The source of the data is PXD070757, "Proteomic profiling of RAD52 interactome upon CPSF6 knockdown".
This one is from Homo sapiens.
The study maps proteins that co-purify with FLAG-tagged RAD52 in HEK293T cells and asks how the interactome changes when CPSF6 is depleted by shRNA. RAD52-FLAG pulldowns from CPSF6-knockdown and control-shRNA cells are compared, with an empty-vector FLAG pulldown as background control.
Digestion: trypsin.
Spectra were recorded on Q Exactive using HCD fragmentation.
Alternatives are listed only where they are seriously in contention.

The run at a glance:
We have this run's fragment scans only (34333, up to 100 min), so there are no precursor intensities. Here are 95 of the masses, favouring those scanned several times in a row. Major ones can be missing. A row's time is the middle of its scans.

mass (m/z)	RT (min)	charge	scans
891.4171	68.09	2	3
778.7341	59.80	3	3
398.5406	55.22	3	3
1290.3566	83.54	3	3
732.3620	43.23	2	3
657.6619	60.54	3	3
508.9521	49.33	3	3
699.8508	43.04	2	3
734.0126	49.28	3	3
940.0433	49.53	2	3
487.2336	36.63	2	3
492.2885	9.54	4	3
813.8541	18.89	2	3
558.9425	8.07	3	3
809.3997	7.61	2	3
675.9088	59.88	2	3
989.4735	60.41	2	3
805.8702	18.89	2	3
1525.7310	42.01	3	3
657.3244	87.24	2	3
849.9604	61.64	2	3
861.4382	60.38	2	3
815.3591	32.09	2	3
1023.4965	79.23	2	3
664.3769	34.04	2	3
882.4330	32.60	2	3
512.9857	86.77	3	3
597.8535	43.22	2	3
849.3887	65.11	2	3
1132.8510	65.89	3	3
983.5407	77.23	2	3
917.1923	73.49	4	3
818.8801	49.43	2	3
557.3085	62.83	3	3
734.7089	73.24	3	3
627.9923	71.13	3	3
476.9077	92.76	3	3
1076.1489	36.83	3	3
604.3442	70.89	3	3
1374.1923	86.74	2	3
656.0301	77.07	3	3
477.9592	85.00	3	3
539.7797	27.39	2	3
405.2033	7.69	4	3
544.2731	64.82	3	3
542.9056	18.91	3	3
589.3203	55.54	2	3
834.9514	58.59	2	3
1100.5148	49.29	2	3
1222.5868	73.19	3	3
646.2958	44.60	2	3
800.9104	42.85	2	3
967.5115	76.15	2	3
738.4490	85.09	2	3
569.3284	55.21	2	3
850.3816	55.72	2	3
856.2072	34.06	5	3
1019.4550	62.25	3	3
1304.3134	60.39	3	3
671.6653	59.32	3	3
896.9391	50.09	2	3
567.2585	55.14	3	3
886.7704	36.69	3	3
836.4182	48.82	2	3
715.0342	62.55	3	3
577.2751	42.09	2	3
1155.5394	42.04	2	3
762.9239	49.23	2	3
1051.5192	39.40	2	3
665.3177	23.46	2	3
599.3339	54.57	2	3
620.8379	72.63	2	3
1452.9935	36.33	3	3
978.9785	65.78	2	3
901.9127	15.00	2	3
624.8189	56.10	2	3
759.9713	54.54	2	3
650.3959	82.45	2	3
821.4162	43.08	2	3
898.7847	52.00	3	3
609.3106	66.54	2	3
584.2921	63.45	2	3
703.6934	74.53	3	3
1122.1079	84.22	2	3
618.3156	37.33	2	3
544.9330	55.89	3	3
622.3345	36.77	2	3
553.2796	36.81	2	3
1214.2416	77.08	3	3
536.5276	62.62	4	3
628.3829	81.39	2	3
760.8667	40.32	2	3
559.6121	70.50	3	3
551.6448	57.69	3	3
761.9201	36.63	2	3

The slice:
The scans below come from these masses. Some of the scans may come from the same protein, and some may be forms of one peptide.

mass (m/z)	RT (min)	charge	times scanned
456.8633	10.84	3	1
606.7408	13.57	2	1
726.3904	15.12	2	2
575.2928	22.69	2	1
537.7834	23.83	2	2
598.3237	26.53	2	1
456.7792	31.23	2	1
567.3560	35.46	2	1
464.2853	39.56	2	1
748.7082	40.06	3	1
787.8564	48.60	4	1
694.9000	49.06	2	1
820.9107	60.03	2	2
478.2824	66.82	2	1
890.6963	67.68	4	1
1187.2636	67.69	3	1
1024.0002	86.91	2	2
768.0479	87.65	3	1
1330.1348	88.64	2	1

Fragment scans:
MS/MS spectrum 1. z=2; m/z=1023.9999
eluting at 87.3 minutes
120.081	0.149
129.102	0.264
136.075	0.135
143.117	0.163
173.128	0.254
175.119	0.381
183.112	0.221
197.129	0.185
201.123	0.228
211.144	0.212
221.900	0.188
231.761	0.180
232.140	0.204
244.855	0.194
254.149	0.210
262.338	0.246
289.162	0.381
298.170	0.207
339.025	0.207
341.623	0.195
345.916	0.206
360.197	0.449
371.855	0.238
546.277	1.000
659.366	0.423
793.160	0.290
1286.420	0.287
Assignments: 120.08 (imm. F) | 173.13 (a2) | 175.12 (y1) | 183.11 (b2-H2O) | 201.12 (b2) | 232.14 (y2) | 254.15 (b3-H2O) | 289.16 (y3) | 360.20 (y4) | 546.28 (y5) | 659.37 (y6)
Interpretation: LSASSLTM[Oxidation]ESFAFLWAGGR (90%)
Source protein: Heterogeneous nuclear ribonucleoprotein U (HNRNPU, Q00839)

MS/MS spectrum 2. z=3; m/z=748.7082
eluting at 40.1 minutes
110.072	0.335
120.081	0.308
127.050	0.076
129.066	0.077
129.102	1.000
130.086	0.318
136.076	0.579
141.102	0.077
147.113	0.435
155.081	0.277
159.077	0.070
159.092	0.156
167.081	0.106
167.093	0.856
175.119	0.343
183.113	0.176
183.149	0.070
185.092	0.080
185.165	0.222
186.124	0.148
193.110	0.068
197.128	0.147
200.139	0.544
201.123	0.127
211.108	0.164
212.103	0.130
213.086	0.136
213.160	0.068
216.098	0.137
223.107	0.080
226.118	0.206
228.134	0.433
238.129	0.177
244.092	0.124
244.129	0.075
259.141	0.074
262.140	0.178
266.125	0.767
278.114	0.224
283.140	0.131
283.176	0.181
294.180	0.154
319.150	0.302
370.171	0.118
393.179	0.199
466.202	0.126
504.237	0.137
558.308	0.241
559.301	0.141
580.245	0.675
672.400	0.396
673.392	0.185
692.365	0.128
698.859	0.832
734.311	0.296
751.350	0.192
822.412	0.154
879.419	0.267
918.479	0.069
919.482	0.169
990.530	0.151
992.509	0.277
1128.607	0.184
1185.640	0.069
Assignments: 110.07 (imm. H) | 129.10 (y1-H2O) | 130.09 (y1-NH3) | 136.08 (imm. Y) | 147.11 (y1) | 155.08 (int PG) | 159.08 (int GT) | 167.09 (a1) | 186.12 (int GK) | 200.14 (int NI-CO) | 212.10 (int NP) | 216.10 (int TN) | 228.13 (int NI) | 238.13 (a2) | 244.09 (int EN) | 244.13 (y2-H2O) | 262.14 (y2) | 266.13 (b2) | 278.11 (int YN) | 283.18 (int PGK) | 319.15 (b3-H2O) | 393.18 (y3) | 466.20 (b4) | 504.24 (b9-H2O²⁺) | 580.25 (b5) | 734.31 (b7) | 822.41 (y7) | 879.42 (y8) | 992.51 (y9)
Interpretation: [Carbamidomethyl]-HAAENPGKYNILGTNTIMDK (50%) / H[Carbamidomethyl]AAENPGKYNILGTNTIMDK (20%)
Same sequence; the site is what is uncertain.
Source protein: Heterogeneous nuclear ribonucleoprotein U (HNRNPU, Q00839), if the peptide is right

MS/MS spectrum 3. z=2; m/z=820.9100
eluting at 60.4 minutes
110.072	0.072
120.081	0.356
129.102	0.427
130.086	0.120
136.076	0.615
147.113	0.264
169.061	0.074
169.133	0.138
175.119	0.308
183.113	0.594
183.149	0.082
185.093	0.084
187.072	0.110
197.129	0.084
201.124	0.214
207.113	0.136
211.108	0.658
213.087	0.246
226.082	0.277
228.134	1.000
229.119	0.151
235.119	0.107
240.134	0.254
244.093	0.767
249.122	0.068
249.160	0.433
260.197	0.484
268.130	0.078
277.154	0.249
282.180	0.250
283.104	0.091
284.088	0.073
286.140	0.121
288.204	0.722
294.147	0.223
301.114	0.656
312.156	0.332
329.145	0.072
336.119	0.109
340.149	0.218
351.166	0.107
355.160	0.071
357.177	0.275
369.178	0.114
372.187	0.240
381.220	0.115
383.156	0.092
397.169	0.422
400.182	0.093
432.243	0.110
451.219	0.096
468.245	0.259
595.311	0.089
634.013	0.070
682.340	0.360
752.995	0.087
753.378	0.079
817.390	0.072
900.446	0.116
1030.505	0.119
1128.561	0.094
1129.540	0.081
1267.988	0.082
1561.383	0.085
Assignments: 120.08 (imm. F) | 129.10 (y1-H2O) | 130.09 (y1-NH3) | 136.08 (imm. Y) | 147.11 (y1) | 211.11 (b2-NH3) | 228.13 (b2) | 260.20 (y2) | 268.13 (int EGV-H2O) | 283.10 (int NEG-H2O) | 286.14 (int EGV) | 301.11 (int NEG) | 336.12 (int YGD) | 340.15 (b3-NH3) | 357.18 (b3) | 397.17 (b4-NH3) | 400.18 (int NEGV) | 432.24 (y4) | 595.31 (y5) | 682.34 (y6) | 753.38 (y7) | 900.45 (y8) | 1128.56 (y10)
Interpretation: LNEGVVEFASYGDLK (99%)
Source protein: Serine/arginine-rich splicing factor 5 (SRSF5, Q13243)

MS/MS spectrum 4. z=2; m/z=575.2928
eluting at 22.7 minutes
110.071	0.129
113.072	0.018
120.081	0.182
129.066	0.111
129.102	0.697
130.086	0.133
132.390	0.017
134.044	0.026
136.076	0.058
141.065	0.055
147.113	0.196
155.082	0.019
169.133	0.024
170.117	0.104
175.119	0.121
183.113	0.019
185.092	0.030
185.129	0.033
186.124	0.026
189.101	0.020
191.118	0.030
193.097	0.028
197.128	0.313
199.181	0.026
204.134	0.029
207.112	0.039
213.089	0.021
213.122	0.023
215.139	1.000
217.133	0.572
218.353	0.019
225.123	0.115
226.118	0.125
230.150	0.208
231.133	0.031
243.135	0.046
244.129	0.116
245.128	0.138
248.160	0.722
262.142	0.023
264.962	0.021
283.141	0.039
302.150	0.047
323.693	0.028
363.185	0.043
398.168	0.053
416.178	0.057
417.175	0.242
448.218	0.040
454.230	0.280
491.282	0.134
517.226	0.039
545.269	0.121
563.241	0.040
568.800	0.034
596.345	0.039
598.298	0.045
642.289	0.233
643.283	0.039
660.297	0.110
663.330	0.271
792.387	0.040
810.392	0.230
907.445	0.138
Assignments: 120.08 (imm. F) | 129.10 (y1-H2O) | 130.09 (y1-NH3) | 147.11 (y1) | 215.14 (a2) | 217.13 (int PF-CO) | 225.12 (b2-H2O) | 230.15 (y2-H2O) | 231.13 (y2-NH3) | 243.14 (b2) | 244.13 (int DK) | 245.13 (int PF) | 248.16 (y2) | 302.15 (int PFG) | 363.19 (y3) | 416.18 (int GDKD) | 417.18 (int PFGD) | 448.22 (int FGDK) | 454.23 (y8²⁺) | 491.28 (y4) | 545.27 (int PFGDK) | 660.30 (int PFGDKD) | 663.33 (y6) | 792.39 (y7-H2O) | 810.39 (y7) | 907.45 (y8)
Interpretation: ELPFGDKDTK (99%)
Source protein: Cold shock domain-containing protein E1 (CSDE1, O75534)

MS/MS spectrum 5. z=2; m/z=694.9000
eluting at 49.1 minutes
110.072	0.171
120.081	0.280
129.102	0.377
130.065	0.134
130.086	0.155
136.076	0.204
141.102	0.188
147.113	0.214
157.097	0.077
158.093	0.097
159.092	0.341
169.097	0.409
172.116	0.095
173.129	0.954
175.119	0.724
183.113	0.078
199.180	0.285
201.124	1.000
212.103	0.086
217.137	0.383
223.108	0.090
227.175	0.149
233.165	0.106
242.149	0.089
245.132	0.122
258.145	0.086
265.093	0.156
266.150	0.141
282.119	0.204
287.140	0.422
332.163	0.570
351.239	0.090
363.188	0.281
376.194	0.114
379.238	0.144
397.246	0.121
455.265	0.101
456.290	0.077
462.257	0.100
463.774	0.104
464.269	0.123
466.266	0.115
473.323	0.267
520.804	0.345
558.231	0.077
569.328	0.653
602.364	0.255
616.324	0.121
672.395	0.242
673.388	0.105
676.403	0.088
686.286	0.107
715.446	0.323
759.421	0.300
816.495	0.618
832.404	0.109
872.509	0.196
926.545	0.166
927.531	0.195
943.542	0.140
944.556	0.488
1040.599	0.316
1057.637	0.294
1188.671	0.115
Assignments: 158.09 (y1-NH3) | 173.13 (a2) | 175.12 (y1) | 183.11 (b2-H2O) | 201.12 (b2) | 217.14 (int LM-CO) | 242.15 (int IQ) | 245.13 (int LM) | 332.16 (b3) | 456.29 (y4-NH3) | 463.77 (y8-H2O²⁺) | 464.27 (y8-NH3²⁺) | 473.32 (y4) | 520.80 (y9-NH3²⁺) | 602.36 (y5) | 715.45 (y6) | 816.50 (y7) | 926.55 (y8-H2O) | 927.53 (y8-NH3) | 944.56 (y8) | 1057.64 (y9) | 1188.67 (y10)
Interpretation: SLMIQTLEAVKR (99%)
Source protein: Small ribosomal subunit protein uS7m (MRPS7, Q9Y2R9)
Further peaks fit a co-eluting peptide: YSPPAISPLVSEK, charge 2, m/z 694.38; its peaks: 147.11 (y1) | 363.19 (y3) | 462.26 (y4) | 672.40 (y6) | 759.42 (y7) | 872.51 (y8) | 943.54 (y9) | 1040.60 (y10)

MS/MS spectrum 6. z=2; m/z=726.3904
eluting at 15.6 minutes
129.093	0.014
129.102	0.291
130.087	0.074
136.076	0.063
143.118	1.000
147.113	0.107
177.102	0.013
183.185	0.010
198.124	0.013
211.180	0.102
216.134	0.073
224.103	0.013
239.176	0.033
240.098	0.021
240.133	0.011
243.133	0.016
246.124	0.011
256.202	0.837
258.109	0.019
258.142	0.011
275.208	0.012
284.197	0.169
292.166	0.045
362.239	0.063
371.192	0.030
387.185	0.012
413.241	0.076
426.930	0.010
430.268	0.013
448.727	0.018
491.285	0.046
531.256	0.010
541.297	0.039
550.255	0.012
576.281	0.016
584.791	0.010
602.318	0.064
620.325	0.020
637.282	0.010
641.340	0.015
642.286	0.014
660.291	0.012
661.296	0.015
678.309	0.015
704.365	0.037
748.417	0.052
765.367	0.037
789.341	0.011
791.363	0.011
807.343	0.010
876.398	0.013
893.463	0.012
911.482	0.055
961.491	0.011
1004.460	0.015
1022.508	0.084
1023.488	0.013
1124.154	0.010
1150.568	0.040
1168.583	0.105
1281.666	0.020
Assignments: 129.10 (y1-H2O) | 130.09 (y1-NH3) | 136.08 (imm. Y) | 143.12 (a1) | 147.11 (y1) | 198.12 (int SK-H2O) | 216.13 (int SK) | 240.10 (int EQ-H2O) | 240.13 (int KE-H2O) | 243.13 (int LE) | 256.20 (a2) | 258.11 (int EQ) | 258.14 (int KE) | 275.21 (y2) | 284.20 (b2) | 292.17 (int YK) | 362.24 (y3) | 371.19 (int LEQ) | 387.19 (int KEE) | 413.24 (b3) | 491.29 (y4) | 541.30 (b4) | 550.26 (int YKEE) | 576.28 (y9-NH3²⁺) | 584.79 (y9²⁺) | 602.32 (y5-H2O) | 620.33 (y5) | 641.34 (y10²⁺) | 704.37 (b5) | 748.42 (y6) | 911.48 (y7) | 961.49 (b7) | 1022.51 (y8-NH3) | 1150.57 (y9-H2O) | 1168.58 (y9) | 1281.67 (y10)
Interpretation: [Carbamidomethyl]-LLEQYKEESKK (85%)
Source protein: Heterogeneous nuclear ribonucleoprotein U (HNRNPU, Q00839)

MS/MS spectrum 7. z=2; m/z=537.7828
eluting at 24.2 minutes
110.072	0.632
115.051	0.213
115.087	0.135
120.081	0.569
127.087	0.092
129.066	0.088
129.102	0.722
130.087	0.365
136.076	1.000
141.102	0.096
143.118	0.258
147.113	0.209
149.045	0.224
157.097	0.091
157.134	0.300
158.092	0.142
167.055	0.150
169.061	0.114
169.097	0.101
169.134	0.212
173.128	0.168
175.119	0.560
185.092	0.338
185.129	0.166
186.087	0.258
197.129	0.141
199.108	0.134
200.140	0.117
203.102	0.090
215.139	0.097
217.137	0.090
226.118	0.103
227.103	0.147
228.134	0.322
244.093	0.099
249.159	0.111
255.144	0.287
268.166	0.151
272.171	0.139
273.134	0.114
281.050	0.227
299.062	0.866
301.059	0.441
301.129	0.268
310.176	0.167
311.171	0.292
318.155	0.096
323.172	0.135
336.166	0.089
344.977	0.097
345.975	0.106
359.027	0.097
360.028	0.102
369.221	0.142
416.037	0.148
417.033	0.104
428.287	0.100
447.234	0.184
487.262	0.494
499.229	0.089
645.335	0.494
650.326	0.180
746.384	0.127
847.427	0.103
Assignments: 110.07 (imm. H) | 115.05 (b1) | 129.10 (y1-H2O) | 130.09 (y1-NH3) | 136.08 (imm. Y) | 147.11 (y1) | 200.14 (a2) | 228.13 (b2) | 310.18 (y2) | 311.17 (b3-H2O) | 318.16 (int PTH-H2O) | 323.17 (y5²⁺) | 336.17 (int PTH) | 447.23 (y3) | 499.23 (int PTHY) | 645.34 (y5) | 746.38 (y6) | 847.43 (y7)
Interpretation: [Carbamyl]-ALTTPTHYK (85%)
Source protein: Nuclear pore complex protein Nup98-Nup96 (NUP98, P52948)

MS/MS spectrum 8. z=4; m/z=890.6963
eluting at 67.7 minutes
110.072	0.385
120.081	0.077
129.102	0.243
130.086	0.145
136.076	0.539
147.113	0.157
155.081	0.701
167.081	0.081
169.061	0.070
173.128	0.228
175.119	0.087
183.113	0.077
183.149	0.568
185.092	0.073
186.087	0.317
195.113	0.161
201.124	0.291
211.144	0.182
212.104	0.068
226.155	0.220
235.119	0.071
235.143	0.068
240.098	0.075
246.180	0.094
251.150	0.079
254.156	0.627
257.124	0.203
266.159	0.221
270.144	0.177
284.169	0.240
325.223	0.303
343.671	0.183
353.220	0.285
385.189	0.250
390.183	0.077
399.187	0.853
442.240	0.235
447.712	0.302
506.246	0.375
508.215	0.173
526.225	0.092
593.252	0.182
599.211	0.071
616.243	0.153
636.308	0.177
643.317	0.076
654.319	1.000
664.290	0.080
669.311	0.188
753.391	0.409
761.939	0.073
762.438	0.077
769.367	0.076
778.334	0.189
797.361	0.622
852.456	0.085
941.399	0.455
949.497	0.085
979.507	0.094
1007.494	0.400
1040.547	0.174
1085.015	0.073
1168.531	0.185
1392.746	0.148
Assignments: 110.07 (imm. H) | 129.10 (y1-H2O) | 130.09 (y1-NH3) | 136.08 (imm. Y) | 147.11 (y1) | 155.08 (int PG) | 167.08 (int PS-H2O) | 173.13 (int TV-CO) | 183.11 (int TV-H2O) | 183.15 (int PL-CO) | 185.09 (int PS) | 201.12 (int TV) | 211.14 (int PL) | 212.10 (int NP) | 235.12 (int PH) | 266.16 (y2-H2O) | 284.17 (y2) | 353.22 (int VPGV) | 390.18 (b6-H2O²⁺) | 399.19 (b6²⁺) | 442.24 (y4) | 447.71 (b7²⁺) | 506.25 (b4) | 508.22 (int PDSAH) | 616.24 (int PGMSEN) | 636.31 (y6-H2O) | 654.32 (y6) | 669.31 (b5) | 753.39 (y7) | 797.36 (b6) | 852.46 (y8) | 979.51 (a8) | 1007.49 (b8) | 1040.55 (y10) | 1392.75 (y14)
Interpretation: RPHDYQPLPGMSENPSVYVPGVVSTVVPDSAHK (90%)
Source protein: Splicing factor U2AF 65 kDa subunit (U2AF2, P26368)

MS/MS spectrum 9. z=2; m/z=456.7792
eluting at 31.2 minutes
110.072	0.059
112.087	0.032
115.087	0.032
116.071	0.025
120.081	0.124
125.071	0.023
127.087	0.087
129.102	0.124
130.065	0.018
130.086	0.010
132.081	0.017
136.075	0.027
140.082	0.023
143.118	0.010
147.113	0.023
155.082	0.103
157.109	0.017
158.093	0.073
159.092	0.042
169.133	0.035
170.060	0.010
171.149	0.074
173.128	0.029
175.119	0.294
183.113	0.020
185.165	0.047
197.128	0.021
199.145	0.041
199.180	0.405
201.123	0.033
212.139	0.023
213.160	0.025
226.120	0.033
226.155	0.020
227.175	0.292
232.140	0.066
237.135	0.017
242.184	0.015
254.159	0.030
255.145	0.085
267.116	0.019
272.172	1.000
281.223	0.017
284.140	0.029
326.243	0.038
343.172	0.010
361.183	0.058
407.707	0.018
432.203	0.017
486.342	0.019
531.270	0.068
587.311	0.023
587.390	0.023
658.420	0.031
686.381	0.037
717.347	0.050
Assignments: 112.09 (imm. R-NH3) | 157.11 (y1-H2O) | 158.09 (y1-NH3) | 171.15 (int VV-CO) | 173.13 (int VT-CO) | 175.12 (y1) | 183.11 (int VT-H2O) | 185.17 (int LV-CO) | 199.15 (int VV) | 199.18 (a2) | 201.12 (int VT) | 213.16 (int LV) | 227.18 (b2) | 254.16 (y2-H2O) | 255.15 (y2-NH3) | 272.17 (y2) | 326.24 (b3) | 587.31 (y5) | 686.38 (y6)
Interpretation: LLVVTDPR (85%)
Source protein: Small ribosomal subunit protein uS2 (RPSA, P08865) (or a close relative)

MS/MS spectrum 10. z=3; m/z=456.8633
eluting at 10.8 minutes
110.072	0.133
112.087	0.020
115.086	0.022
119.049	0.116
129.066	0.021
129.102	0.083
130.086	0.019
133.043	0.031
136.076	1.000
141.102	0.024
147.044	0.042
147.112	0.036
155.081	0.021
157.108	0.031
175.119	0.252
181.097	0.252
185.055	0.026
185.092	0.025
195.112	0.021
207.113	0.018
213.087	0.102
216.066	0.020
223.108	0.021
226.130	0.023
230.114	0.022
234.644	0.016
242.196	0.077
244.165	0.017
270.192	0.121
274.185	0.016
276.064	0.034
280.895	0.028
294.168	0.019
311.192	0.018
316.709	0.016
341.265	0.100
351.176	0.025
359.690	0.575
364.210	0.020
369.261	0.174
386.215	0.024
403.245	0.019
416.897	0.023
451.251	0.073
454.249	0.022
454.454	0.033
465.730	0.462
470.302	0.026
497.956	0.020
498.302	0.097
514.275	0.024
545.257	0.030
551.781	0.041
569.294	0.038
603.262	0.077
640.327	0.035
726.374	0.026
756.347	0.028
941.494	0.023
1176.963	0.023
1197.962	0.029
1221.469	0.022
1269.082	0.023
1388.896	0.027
Assignments: 110.07 (imm. H) | 112.09 (imm. R-NH3) | 133.04 (imm. C(cam)) | 136.08 (imm. Y) | 157.11 (y1-H2O) | 175.12 (y1) | 185.09 (int DP-CO) | 213.09 (int DP) | 226.13 (y3-NH3²⁺) | 234.64 (y3²⁺) | 276.06 (int C[Carbamidomethyl]D) | 294.17 (int HR) | 351.18 (y5-NH3²⁺) | 359.69 (y5²⁺) | 451.25 (y3-NH3) | 465.73 (y7²⁺) | 603.26 (y9²⁺) | 756.35 (int PDSYHR)
Interpretation: YC[Carbamidomethyl]DPDSYHRR (95%)
Source protein: Splicing factor U2AF 65 kDa subunit (U2AF2, P26368)

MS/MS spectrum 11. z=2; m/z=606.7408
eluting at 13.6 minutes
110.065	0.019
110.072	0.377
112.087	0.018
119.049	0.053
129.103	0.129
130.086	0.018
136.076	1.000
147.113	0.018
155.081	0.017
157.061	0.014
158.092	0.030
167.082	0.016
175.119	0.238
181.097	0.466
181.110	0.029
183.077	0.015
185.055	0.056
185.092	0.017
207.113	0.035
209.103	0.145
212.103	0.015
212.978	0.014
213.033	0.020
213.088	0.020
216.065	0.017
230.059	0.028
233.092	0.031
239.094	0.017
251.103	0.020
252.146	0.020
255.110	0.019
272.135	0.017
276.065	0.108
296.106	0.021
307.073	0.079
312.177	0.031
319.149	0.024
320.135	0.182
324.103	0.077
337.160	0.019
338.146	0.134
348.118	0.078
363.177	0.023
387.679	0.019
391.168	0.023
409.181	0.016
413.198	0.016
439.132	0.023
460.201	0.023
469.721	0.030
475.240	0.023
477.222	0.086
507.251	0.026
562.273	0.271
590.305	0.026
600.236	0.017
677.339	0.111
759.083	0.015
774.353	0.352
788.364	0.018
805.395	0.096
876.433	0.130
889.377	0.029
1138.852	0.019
Assignments: 110.07 (imm. H) | 112.09 (imm. R-NH3) | 136.08 (imm. Y) | 158.09 (y1-NH3) | 175.12 (y1) | 185.09 (int DP-CO) | 213.09 (int DP) | 233.09 (int SY-H2O) | 251.10 (int SY) | 276.07 (int C[Carbamidomethyl]D) | 296.11 (a2) | 312.18 (y2) | 324.10 (b2) | 387.68 (y6²⁺) | 439.13 (b3) | 475.24 (y3) | 562.27 (y4) | 774.35 (y6) | 889.38 (y7)
Interpretation: YC[Carbamidomethyl]DPDSYHR (99%)
Source protein: Splicing factor U2AF 65 kDa subunit (U2AF2, P26368)

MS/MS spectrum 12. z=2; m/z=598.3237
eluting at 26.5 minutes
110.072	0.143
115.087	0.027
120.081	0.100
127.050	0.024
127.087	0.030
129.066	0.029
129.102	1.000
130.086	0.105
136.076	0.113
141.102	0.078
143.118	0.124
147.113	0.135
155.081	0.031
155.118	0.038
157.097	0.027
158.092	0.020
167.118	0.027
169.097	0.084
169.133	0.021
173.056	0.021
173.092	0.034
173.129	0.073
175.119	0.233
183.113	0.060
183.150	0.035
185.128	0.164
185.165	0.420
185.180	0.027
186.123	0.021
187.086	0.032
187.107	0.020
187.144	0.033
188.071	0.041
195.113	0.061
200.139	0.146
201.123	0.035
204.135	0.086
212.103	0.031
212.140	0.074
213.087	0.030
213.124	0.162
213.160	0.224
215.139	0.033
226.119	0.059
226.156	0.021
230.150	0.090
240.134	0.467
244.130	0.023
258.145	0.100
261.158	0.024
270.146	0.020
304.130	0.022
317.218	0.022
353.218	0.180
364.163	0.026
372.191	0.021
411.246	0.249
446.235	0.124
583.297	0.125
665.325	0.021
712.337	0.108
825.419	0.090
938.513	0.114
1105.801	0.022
Assignments: 110.07 (imm. H) | 129.10 (a1) | 157.10 (b1) | 158.09 (y1-NH3) | 173.06 (int GD) | 175.12 (y1) | 187.14 (int TL-CO) | 215.14 (int TL) | 230.15 (a2) | 240.13 (b2-H2O) | 258.15 (b2) | 353.22 (b3-H2O) | 411.25 (y3) | 583.30 (y5) | 712.34 (y6) | 825.42 (y7) | 938.51 (y8)
Interpretation: [Carbamidomethyl]-VTLLEGDHVR (85%)
Source protein: Cold shock domain-containing protein E1 (CSDE1, O75534)

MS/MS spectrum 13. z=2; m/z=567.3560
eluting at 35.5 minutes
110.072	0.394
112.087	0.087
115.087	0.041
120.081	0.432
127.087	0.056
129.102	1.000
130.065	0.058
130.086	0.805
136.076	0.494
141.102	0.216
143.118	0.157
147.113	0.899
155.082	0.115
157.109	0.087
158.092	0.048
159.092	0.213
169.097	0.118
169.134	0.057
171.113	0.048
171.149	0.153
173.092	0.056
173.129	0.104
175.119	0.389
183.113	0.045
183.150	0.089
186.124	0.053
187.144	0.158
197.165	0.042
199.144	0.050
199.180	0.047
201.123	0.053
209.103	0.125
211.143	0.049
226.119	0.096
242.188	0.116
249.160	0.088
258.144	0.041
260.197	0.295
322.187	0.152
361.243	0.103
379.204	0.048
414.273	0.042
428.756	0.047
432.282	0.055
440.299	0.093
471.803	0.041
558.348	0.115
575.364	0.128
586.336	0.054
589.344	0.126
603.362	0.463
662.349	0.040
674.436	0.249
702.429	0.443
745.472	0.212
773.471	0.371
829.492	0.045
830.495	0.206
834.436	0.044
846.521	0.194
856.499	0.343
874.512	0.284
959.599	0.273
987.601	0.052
Assignments: 112.09 (imm. R-NH3) | 129.10 (y1-H2O) | 130.09 (y1-NH3) | 136.08 (imm. Y) | 143.12 (int LG-CO) | 147.11 (y1) | 155.08 (int AT-H2O) | 171.11 (int LG) | 173.09 (int AT) | 242.19 (y2-H2O) | 260.20 (y2) | 361.24 (y3) | 414.27 (y4-H2O) | 428.76 (b8-H2O²⁺) | 432.28 (y4) | 440.30 (b4) | 558.35 (p-H2O²⁺) | 575.36 (a5) | 586.34 (b5-NH3) | 603.36 (b5) | 674.44 (a6) | 702.43 (b6) | 745.47 (a7) | 773.47 (b7) | 846.52 (a8) | 856.50 (b8-H2O) | 874.51 (b8) | 959.60 (y9-H2O) | 987.60 (b9)
Interpretation: RLLGYVATLK (99%)
Source protein: Cold shock domain-containing protein E1 (CSDE1, O75534)

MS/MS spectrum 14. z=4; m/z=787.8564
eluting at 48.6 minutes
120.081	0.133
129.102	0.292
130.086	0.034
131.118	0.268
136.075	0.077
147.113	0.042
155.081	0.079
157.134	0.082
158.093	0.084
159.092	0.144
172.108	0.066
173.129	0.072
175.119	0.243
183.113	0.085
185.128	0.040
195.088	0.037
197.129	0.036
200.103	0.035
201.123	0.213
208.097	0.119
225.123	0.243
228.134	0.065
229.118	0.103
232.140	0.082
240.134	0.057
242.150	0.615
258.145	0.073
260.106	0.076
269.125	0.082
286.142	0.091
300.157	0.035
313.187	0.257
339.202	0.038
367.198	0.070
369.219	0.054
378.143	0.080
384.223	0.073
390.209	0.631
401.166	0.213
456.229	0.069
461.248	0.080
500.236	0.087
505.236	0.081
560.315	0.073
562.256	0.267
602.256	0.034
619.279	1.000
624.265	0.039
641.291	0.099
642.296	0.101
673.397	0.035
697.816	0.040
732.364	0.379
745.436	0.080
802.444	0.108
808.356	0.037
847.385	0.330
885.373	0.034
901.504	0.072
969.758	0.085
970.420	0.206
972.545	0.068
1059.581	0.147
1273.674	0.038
Assignments: 155.08 (int PG) | 157.13 (int AL-CO) | 158.09 (y1-NH3) | 172.11 (int QA-CO) | 173.13 (int SL-CO) | 175.12 (y1) | 183.11 (int SL-H2O) | 185.13 (int AL) | 200.10 (int QA) | 201.12 (int SL) | 225.12 (b2-NH3) | 228.13 (int LGG) | 229.12 (int LD) | 232.14 (y2) | 240.13 (int GSL-H2O) | 242.15 (b2) | 258.15 (int GSL) | 269.13 (int PGN) | 286.14 (int DLG) | 313.19 (b3) | 367.20 (b4-NH3) | 384.22 (b4) | 390.21 (y4) | 505.24 (y5) | 562.26 (y6) | 602.26 (y7-NH3) | 619.28 (y7) | 732.36 (y8) | 808.36 (y17-NH3²⁺) | 847.39 (y9) | 969.76 (y30³⁺)
Interpretation: LQAALDDEEAGGRPAMEPGNGSLDLGGDSAGR with a sodium ion in place of a proton (+21.982 Da) (unlocalised) (40%)
Source protein: Heterogeneous nuclear ribonucleoprotein U (HNRNPU, Q00839), if the peptide is right

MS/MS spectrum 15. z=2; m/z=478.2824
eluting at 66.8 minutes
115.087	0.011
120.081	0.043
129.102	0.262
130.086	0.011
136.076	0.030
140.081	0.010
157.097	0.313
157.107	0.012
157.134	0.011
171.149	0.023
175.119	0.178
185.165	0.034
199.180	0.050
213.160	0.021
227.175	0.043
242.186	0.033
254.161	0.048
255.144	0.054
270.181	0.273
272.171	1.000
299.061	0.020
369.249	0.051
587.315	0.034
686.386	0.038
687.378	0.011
Relative to scan 9, this peptide measures about 43.01 Da heavier. Shared peaks include that scan's y1, y2, y5 and y6. Shifted by that mass: scan 9's b2 to 270.18, b3 to 369.25.
Assignments: 129.10 (a1) | 157.10 (b1) | 157.11 (y1-H2O) | 175.12 (y1) | 185.17 (int LV-CO) | 213.16 (int LV) | 242.19 (a2) | 254.16 (y2-H2O) | 255.14 (y2-NH3) | 270.18 (b2) | 272.17 (y2) | 369.25 (b3) | 587.32 (y5) | 686.39 (y6)
Interpretation: [Carbamyl]-LLVVTDPR (90%)
Source protein: Small ribosomal subunit protein uS2 (RPSA, P08865) (or a close relative)

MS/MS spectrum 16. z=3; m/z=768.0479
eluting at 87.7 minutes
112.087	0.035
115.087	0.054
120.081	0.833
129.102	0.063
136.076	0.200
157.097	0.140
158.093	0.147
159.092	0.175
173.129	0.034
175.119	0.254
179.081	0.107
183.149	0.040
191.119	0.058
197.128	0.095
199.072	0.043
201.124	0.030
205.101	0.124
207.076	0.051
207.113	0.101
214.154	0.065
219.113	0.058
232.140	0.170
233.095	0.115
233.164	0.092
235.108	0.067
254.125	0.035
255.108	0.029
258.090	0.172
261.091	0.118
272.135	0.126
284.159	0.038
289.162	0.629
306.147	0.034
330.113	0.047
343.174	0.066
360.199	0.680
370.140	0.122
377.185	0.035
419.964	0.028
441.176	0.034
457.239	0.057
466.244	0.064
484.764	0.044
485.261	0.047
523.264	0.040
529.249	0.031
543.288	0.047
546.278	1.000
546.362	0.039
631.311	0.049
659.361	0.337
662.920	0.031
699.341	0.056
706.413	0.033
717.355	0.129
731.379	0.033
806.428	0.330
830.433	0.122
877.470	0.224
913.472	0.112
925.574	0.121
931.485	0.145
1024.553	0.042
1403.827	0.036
Relative to scan 1, this peptide measures about 255.14 Da heavier. The peaks in common include scan 1's y1, y2, y3, y4, y5 and y6.
Assignments: 112.09 (imm. R-NH3) | 120.08 (imm. F) | 158.09 (y1-NH3) | 159.09 (imm. W) | 173.13 (int LS-CO) | 175.12 (y1) | 191.12 (int FA-CO) | 201.12 (int LS) | 205.10 (int TM-CO) | 207.11 (int SF-CO) | 219.11 (int FA) | 232.14 (y2) | 233.10 (int TM) | 235.11 (int SF) | 254.13 (b2-H2O) | 255.11 (b2-NH3) | 261.09 (int ME) | 272.14 (b2) | 289.16 (y3) | 306.15 (int SFA) | 343.17 (y4-NH3) | 360.20 (y4) | 457.24 (b9-H2O²⁺) | 466.24 (b9²⁺) | 529.25 (y5-NH3) | 543.29 (b5) | 546.28 (y5) | 659.36 (y6) | 699.34 (b7-H2O) | 717.36 (b7) | 806.43 (y7) | 830.43 (b8) | 877.47 (y8) | 913.47 (b9-H2O) | 931.49 (b9)
Interpretation: DRLSASSLTMESFAFLWAGGR (99%)
Source protein: Heterogeneous nuclear ribonucleoprotein U (HNRNPU, Q00839)

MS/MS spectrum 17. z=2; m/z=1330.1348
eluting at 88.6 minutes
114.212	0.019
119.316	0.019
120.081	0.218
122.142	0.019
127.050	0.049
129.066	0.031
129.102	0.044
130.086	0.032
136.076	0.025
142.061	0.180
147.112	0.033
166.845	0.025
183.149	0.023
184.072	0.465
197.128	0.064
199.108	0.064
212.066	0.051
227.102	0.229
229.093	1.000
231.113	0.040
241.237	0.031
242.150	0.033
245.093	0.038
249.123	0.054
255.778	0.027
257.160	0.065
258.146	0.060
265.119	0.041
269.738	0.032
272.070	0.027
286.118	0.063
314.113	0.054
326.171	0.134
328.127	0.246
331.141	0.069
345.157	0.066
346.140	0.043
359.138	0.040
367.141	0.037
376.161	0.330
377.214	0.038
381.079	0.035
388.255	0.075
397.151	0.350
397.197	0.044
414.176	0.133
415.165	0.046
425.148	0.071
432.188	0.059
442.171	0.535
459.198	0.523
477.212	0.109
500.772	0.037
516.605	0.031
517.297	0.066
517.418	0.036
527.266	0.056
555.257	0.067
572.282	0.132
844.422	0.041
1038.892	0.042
Assignments: 120.08 (imm. F) | 129.10 (y1-H2O) | 130.09 (y1-NH3) | 136.08 (imm. Y) | 147.11 (y1) | 199.11 (int PE-CO) | 212.07 (b2-NH3) | 227.10 (int PE) | 229.09 (b2) | 231.11 (int FT-H2O) | 242.15 (int LQ) | 249.12 (int FT) | 257.16 (y2-H2O) | 258.15 (y2-NH3) | 265.12 (int TY) | 326.17 (int PEV) | 359.14 (b3-NH3) | 376.16 (b3) | 388.26 (y3) | 459.20 (b4-H2O) | 477.21 (b4) | 517.30 (y4) | 572.28 (b5-H2O)
Interpretation: [Carbamidomethyl]-GNFTLPEVAEC[Carbamidomethyl]FDEITYVELQK (35%)
Source protein: Heterogeneous nuclear ribonucleoprotein U (HNRNPU, Q00839), if the peptide is right

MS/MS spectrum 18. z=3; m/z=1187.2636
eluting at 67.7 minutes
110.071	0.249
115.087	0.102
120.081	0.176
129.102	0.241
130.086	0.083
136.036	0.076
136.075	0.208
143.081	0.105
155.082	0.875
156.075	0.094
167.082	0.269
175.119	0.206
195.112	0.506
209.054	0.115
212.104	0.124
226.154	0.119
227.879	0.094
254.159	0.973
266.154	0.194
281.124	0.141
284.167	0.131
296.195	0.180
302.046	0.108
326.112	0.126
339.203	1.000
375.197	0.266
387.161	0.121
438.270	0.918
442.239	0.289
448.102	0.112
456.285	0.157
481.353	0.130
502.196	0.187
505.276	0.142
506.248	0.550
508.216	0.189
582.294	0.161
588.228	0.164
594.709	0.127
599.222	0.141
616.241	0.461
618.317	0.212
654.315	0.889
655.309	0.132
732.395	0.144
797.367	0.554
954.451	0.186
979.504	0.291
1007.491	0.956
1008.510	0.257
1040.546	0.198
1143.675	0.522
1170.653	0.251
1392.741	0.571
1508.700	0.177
Same neutral mass as scan 8, in a different charge state and at about the same time. Recurring here: scan 8's b4, b6, b8, y2, y4, y6, y10 and y14.
Assignments: 110.07 (imm. H) | 129.10 (y1-H2O) | 130.09 (y1-NH3) | 136.08 (imm. Y) | 254.16 (b2) | 284.17 (y2) | 296.20 (int VVP) | 339.20 (int QPL) | 442.24 (y4) | 502.20 (int PGMSE) | 506.25 (b4) | 508.22 (int PDSAH) | 616.24 (int PGMSEN) | 654.32 (y6) | 797.37 (b6) | 979.50 (a8) | 1007.49 (b8) | 1040.55 (y10) | 1392.74 (y14) | 1508.70 (b13)
Interpretation: RPHDYQPLPGMSENPSVYVPGVVSTVVPDSAHK (90%)
Source protein: Splicing factor U2AF 65 kDa subunit (U2AF2, P26368)

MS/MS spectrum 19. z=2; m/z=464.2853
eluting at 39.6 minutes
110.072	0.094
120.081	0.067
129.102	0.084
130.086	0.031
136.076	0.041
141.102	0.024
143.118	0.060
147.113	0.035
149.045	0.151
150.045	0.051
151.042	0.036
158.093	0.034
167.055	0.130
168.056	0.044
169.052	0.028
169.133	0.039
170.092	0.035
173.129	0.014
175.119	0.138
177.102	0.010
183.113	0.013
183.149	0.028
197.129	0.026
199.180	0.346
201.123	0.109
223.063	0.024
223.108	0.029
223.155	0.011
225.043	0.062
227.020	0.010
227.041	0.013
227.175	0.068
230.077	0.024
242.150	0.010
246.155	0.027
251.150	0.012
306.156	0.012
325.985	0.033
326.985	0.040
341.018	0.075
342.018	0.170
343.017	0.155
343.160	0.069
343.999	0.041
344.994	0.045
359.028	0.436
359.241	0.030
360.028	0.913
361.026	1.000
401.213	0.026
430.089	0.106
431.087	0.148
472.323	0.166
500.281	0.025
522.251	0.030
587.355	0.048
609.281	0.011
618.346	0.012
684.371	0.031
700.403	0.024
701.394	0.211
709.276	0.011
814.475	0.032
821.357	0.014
Assignments: 158.09 (y1-NH3) | 175.12 (y1) | 199.18 (a2) | 227.18 (b2) | 246.16 (y2) | 359.24 (y3) | 472.32 (y4) | 587.36 (y5) | 684.37 (y6-NH3) | 701.39 (y6) | 814.48 (y7)
Interpretation: IINDLLAR (99%)
Source protein: DNA replication ATP-dependent helicase/nuclease DNA2 (DNA2, P51530)

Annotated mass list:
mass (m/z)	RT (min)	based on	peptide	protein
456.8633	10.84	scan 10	YC[Carbamidomethyl]DPDSYHRR	U2AF2
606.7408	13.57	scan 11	YC[Carbamidomethyl]DPDSYHR	U2AF2
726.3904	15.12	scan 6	[Carbamidomethyl]-LLEQYKEESKK	HNRNPU
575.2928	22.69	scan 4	ELPFGDKDTK	CSDE1
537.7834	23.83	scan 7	[Carbamyl]-ALTTPTHYK	NUP98
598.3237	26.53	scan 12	[Carbamidomethyl]-VTLLEGDHVR	CSDE1
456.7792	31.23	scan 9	LLVVTDPR	RPSA (or a close relative)
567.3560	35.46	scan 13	RLLGYVATLK	CSDE1
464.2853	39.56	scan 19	IINDLLAR	DNA2
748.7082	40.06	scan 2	[Carbamidomethyl]-HAAENPGKYNILGTNTIMDK (only a guess)	HNRNPU, if the peptide is right
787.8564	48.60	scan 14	LQAALDDEEAGGRPAMEPGNGSLDLGGDSAGR with a sodium ion in place of a proton (+21.982 Da) (unlocalised) (only a guess)	HNRNPU, if the peptide is right
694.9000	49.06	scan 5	SLMIQTLEAVKR	MRPS7
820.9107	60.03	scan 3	LNEGVVEFASYGDLK	SRSF5
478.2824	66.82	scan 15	[Carbamyl]-LLVVTDPR	RPSA (or a close relative)
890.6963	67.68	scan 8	RPHDYQPLPGMSENPSVYVPGVVSTVVPDSAHK	U2AF2
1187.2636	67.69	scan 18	RPHDYQPLPGMSENPSVYVPGVVSTVVPDSAHK	U2AF2
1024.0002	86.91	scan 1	LSASSLTM[Oxidation]ESFAFLWAGGR	HNRNPU
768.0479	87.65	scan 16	DRLSASSLTMESFAFLWAGGR	HNRNPU
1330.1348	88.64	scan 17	[Carbamidomethyl]-GNFTLPEVAEC[Carbamidomethyl]FDEITYVELQK (only a guess)	HNRNPU, if the peptide is right

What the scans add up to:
- Scans 1, 6 and 16: 3 peptides of Heterogeneous nuclear ribonucleoprotein U (HNRNPU, Q00839). These scans cover residues 304-324 and 665-675 of its 825 residues. Scans 2, 14 and 17 may belong here too.
- Scans 4, 12 and 13: 3 peptides of Cold shock domain-containing protein E1 (CSDE1, O75534). These scans cover residues 296-305, 308-317 and 518-527 of its 798 residues.
- Scans 8, 10, 11 and 18: 3 peptides of Splicing factor U2AF 65 kDa subunit (U2AF2, P26368). These scans cover residues 228-260 and 463-472 of its 475 residues.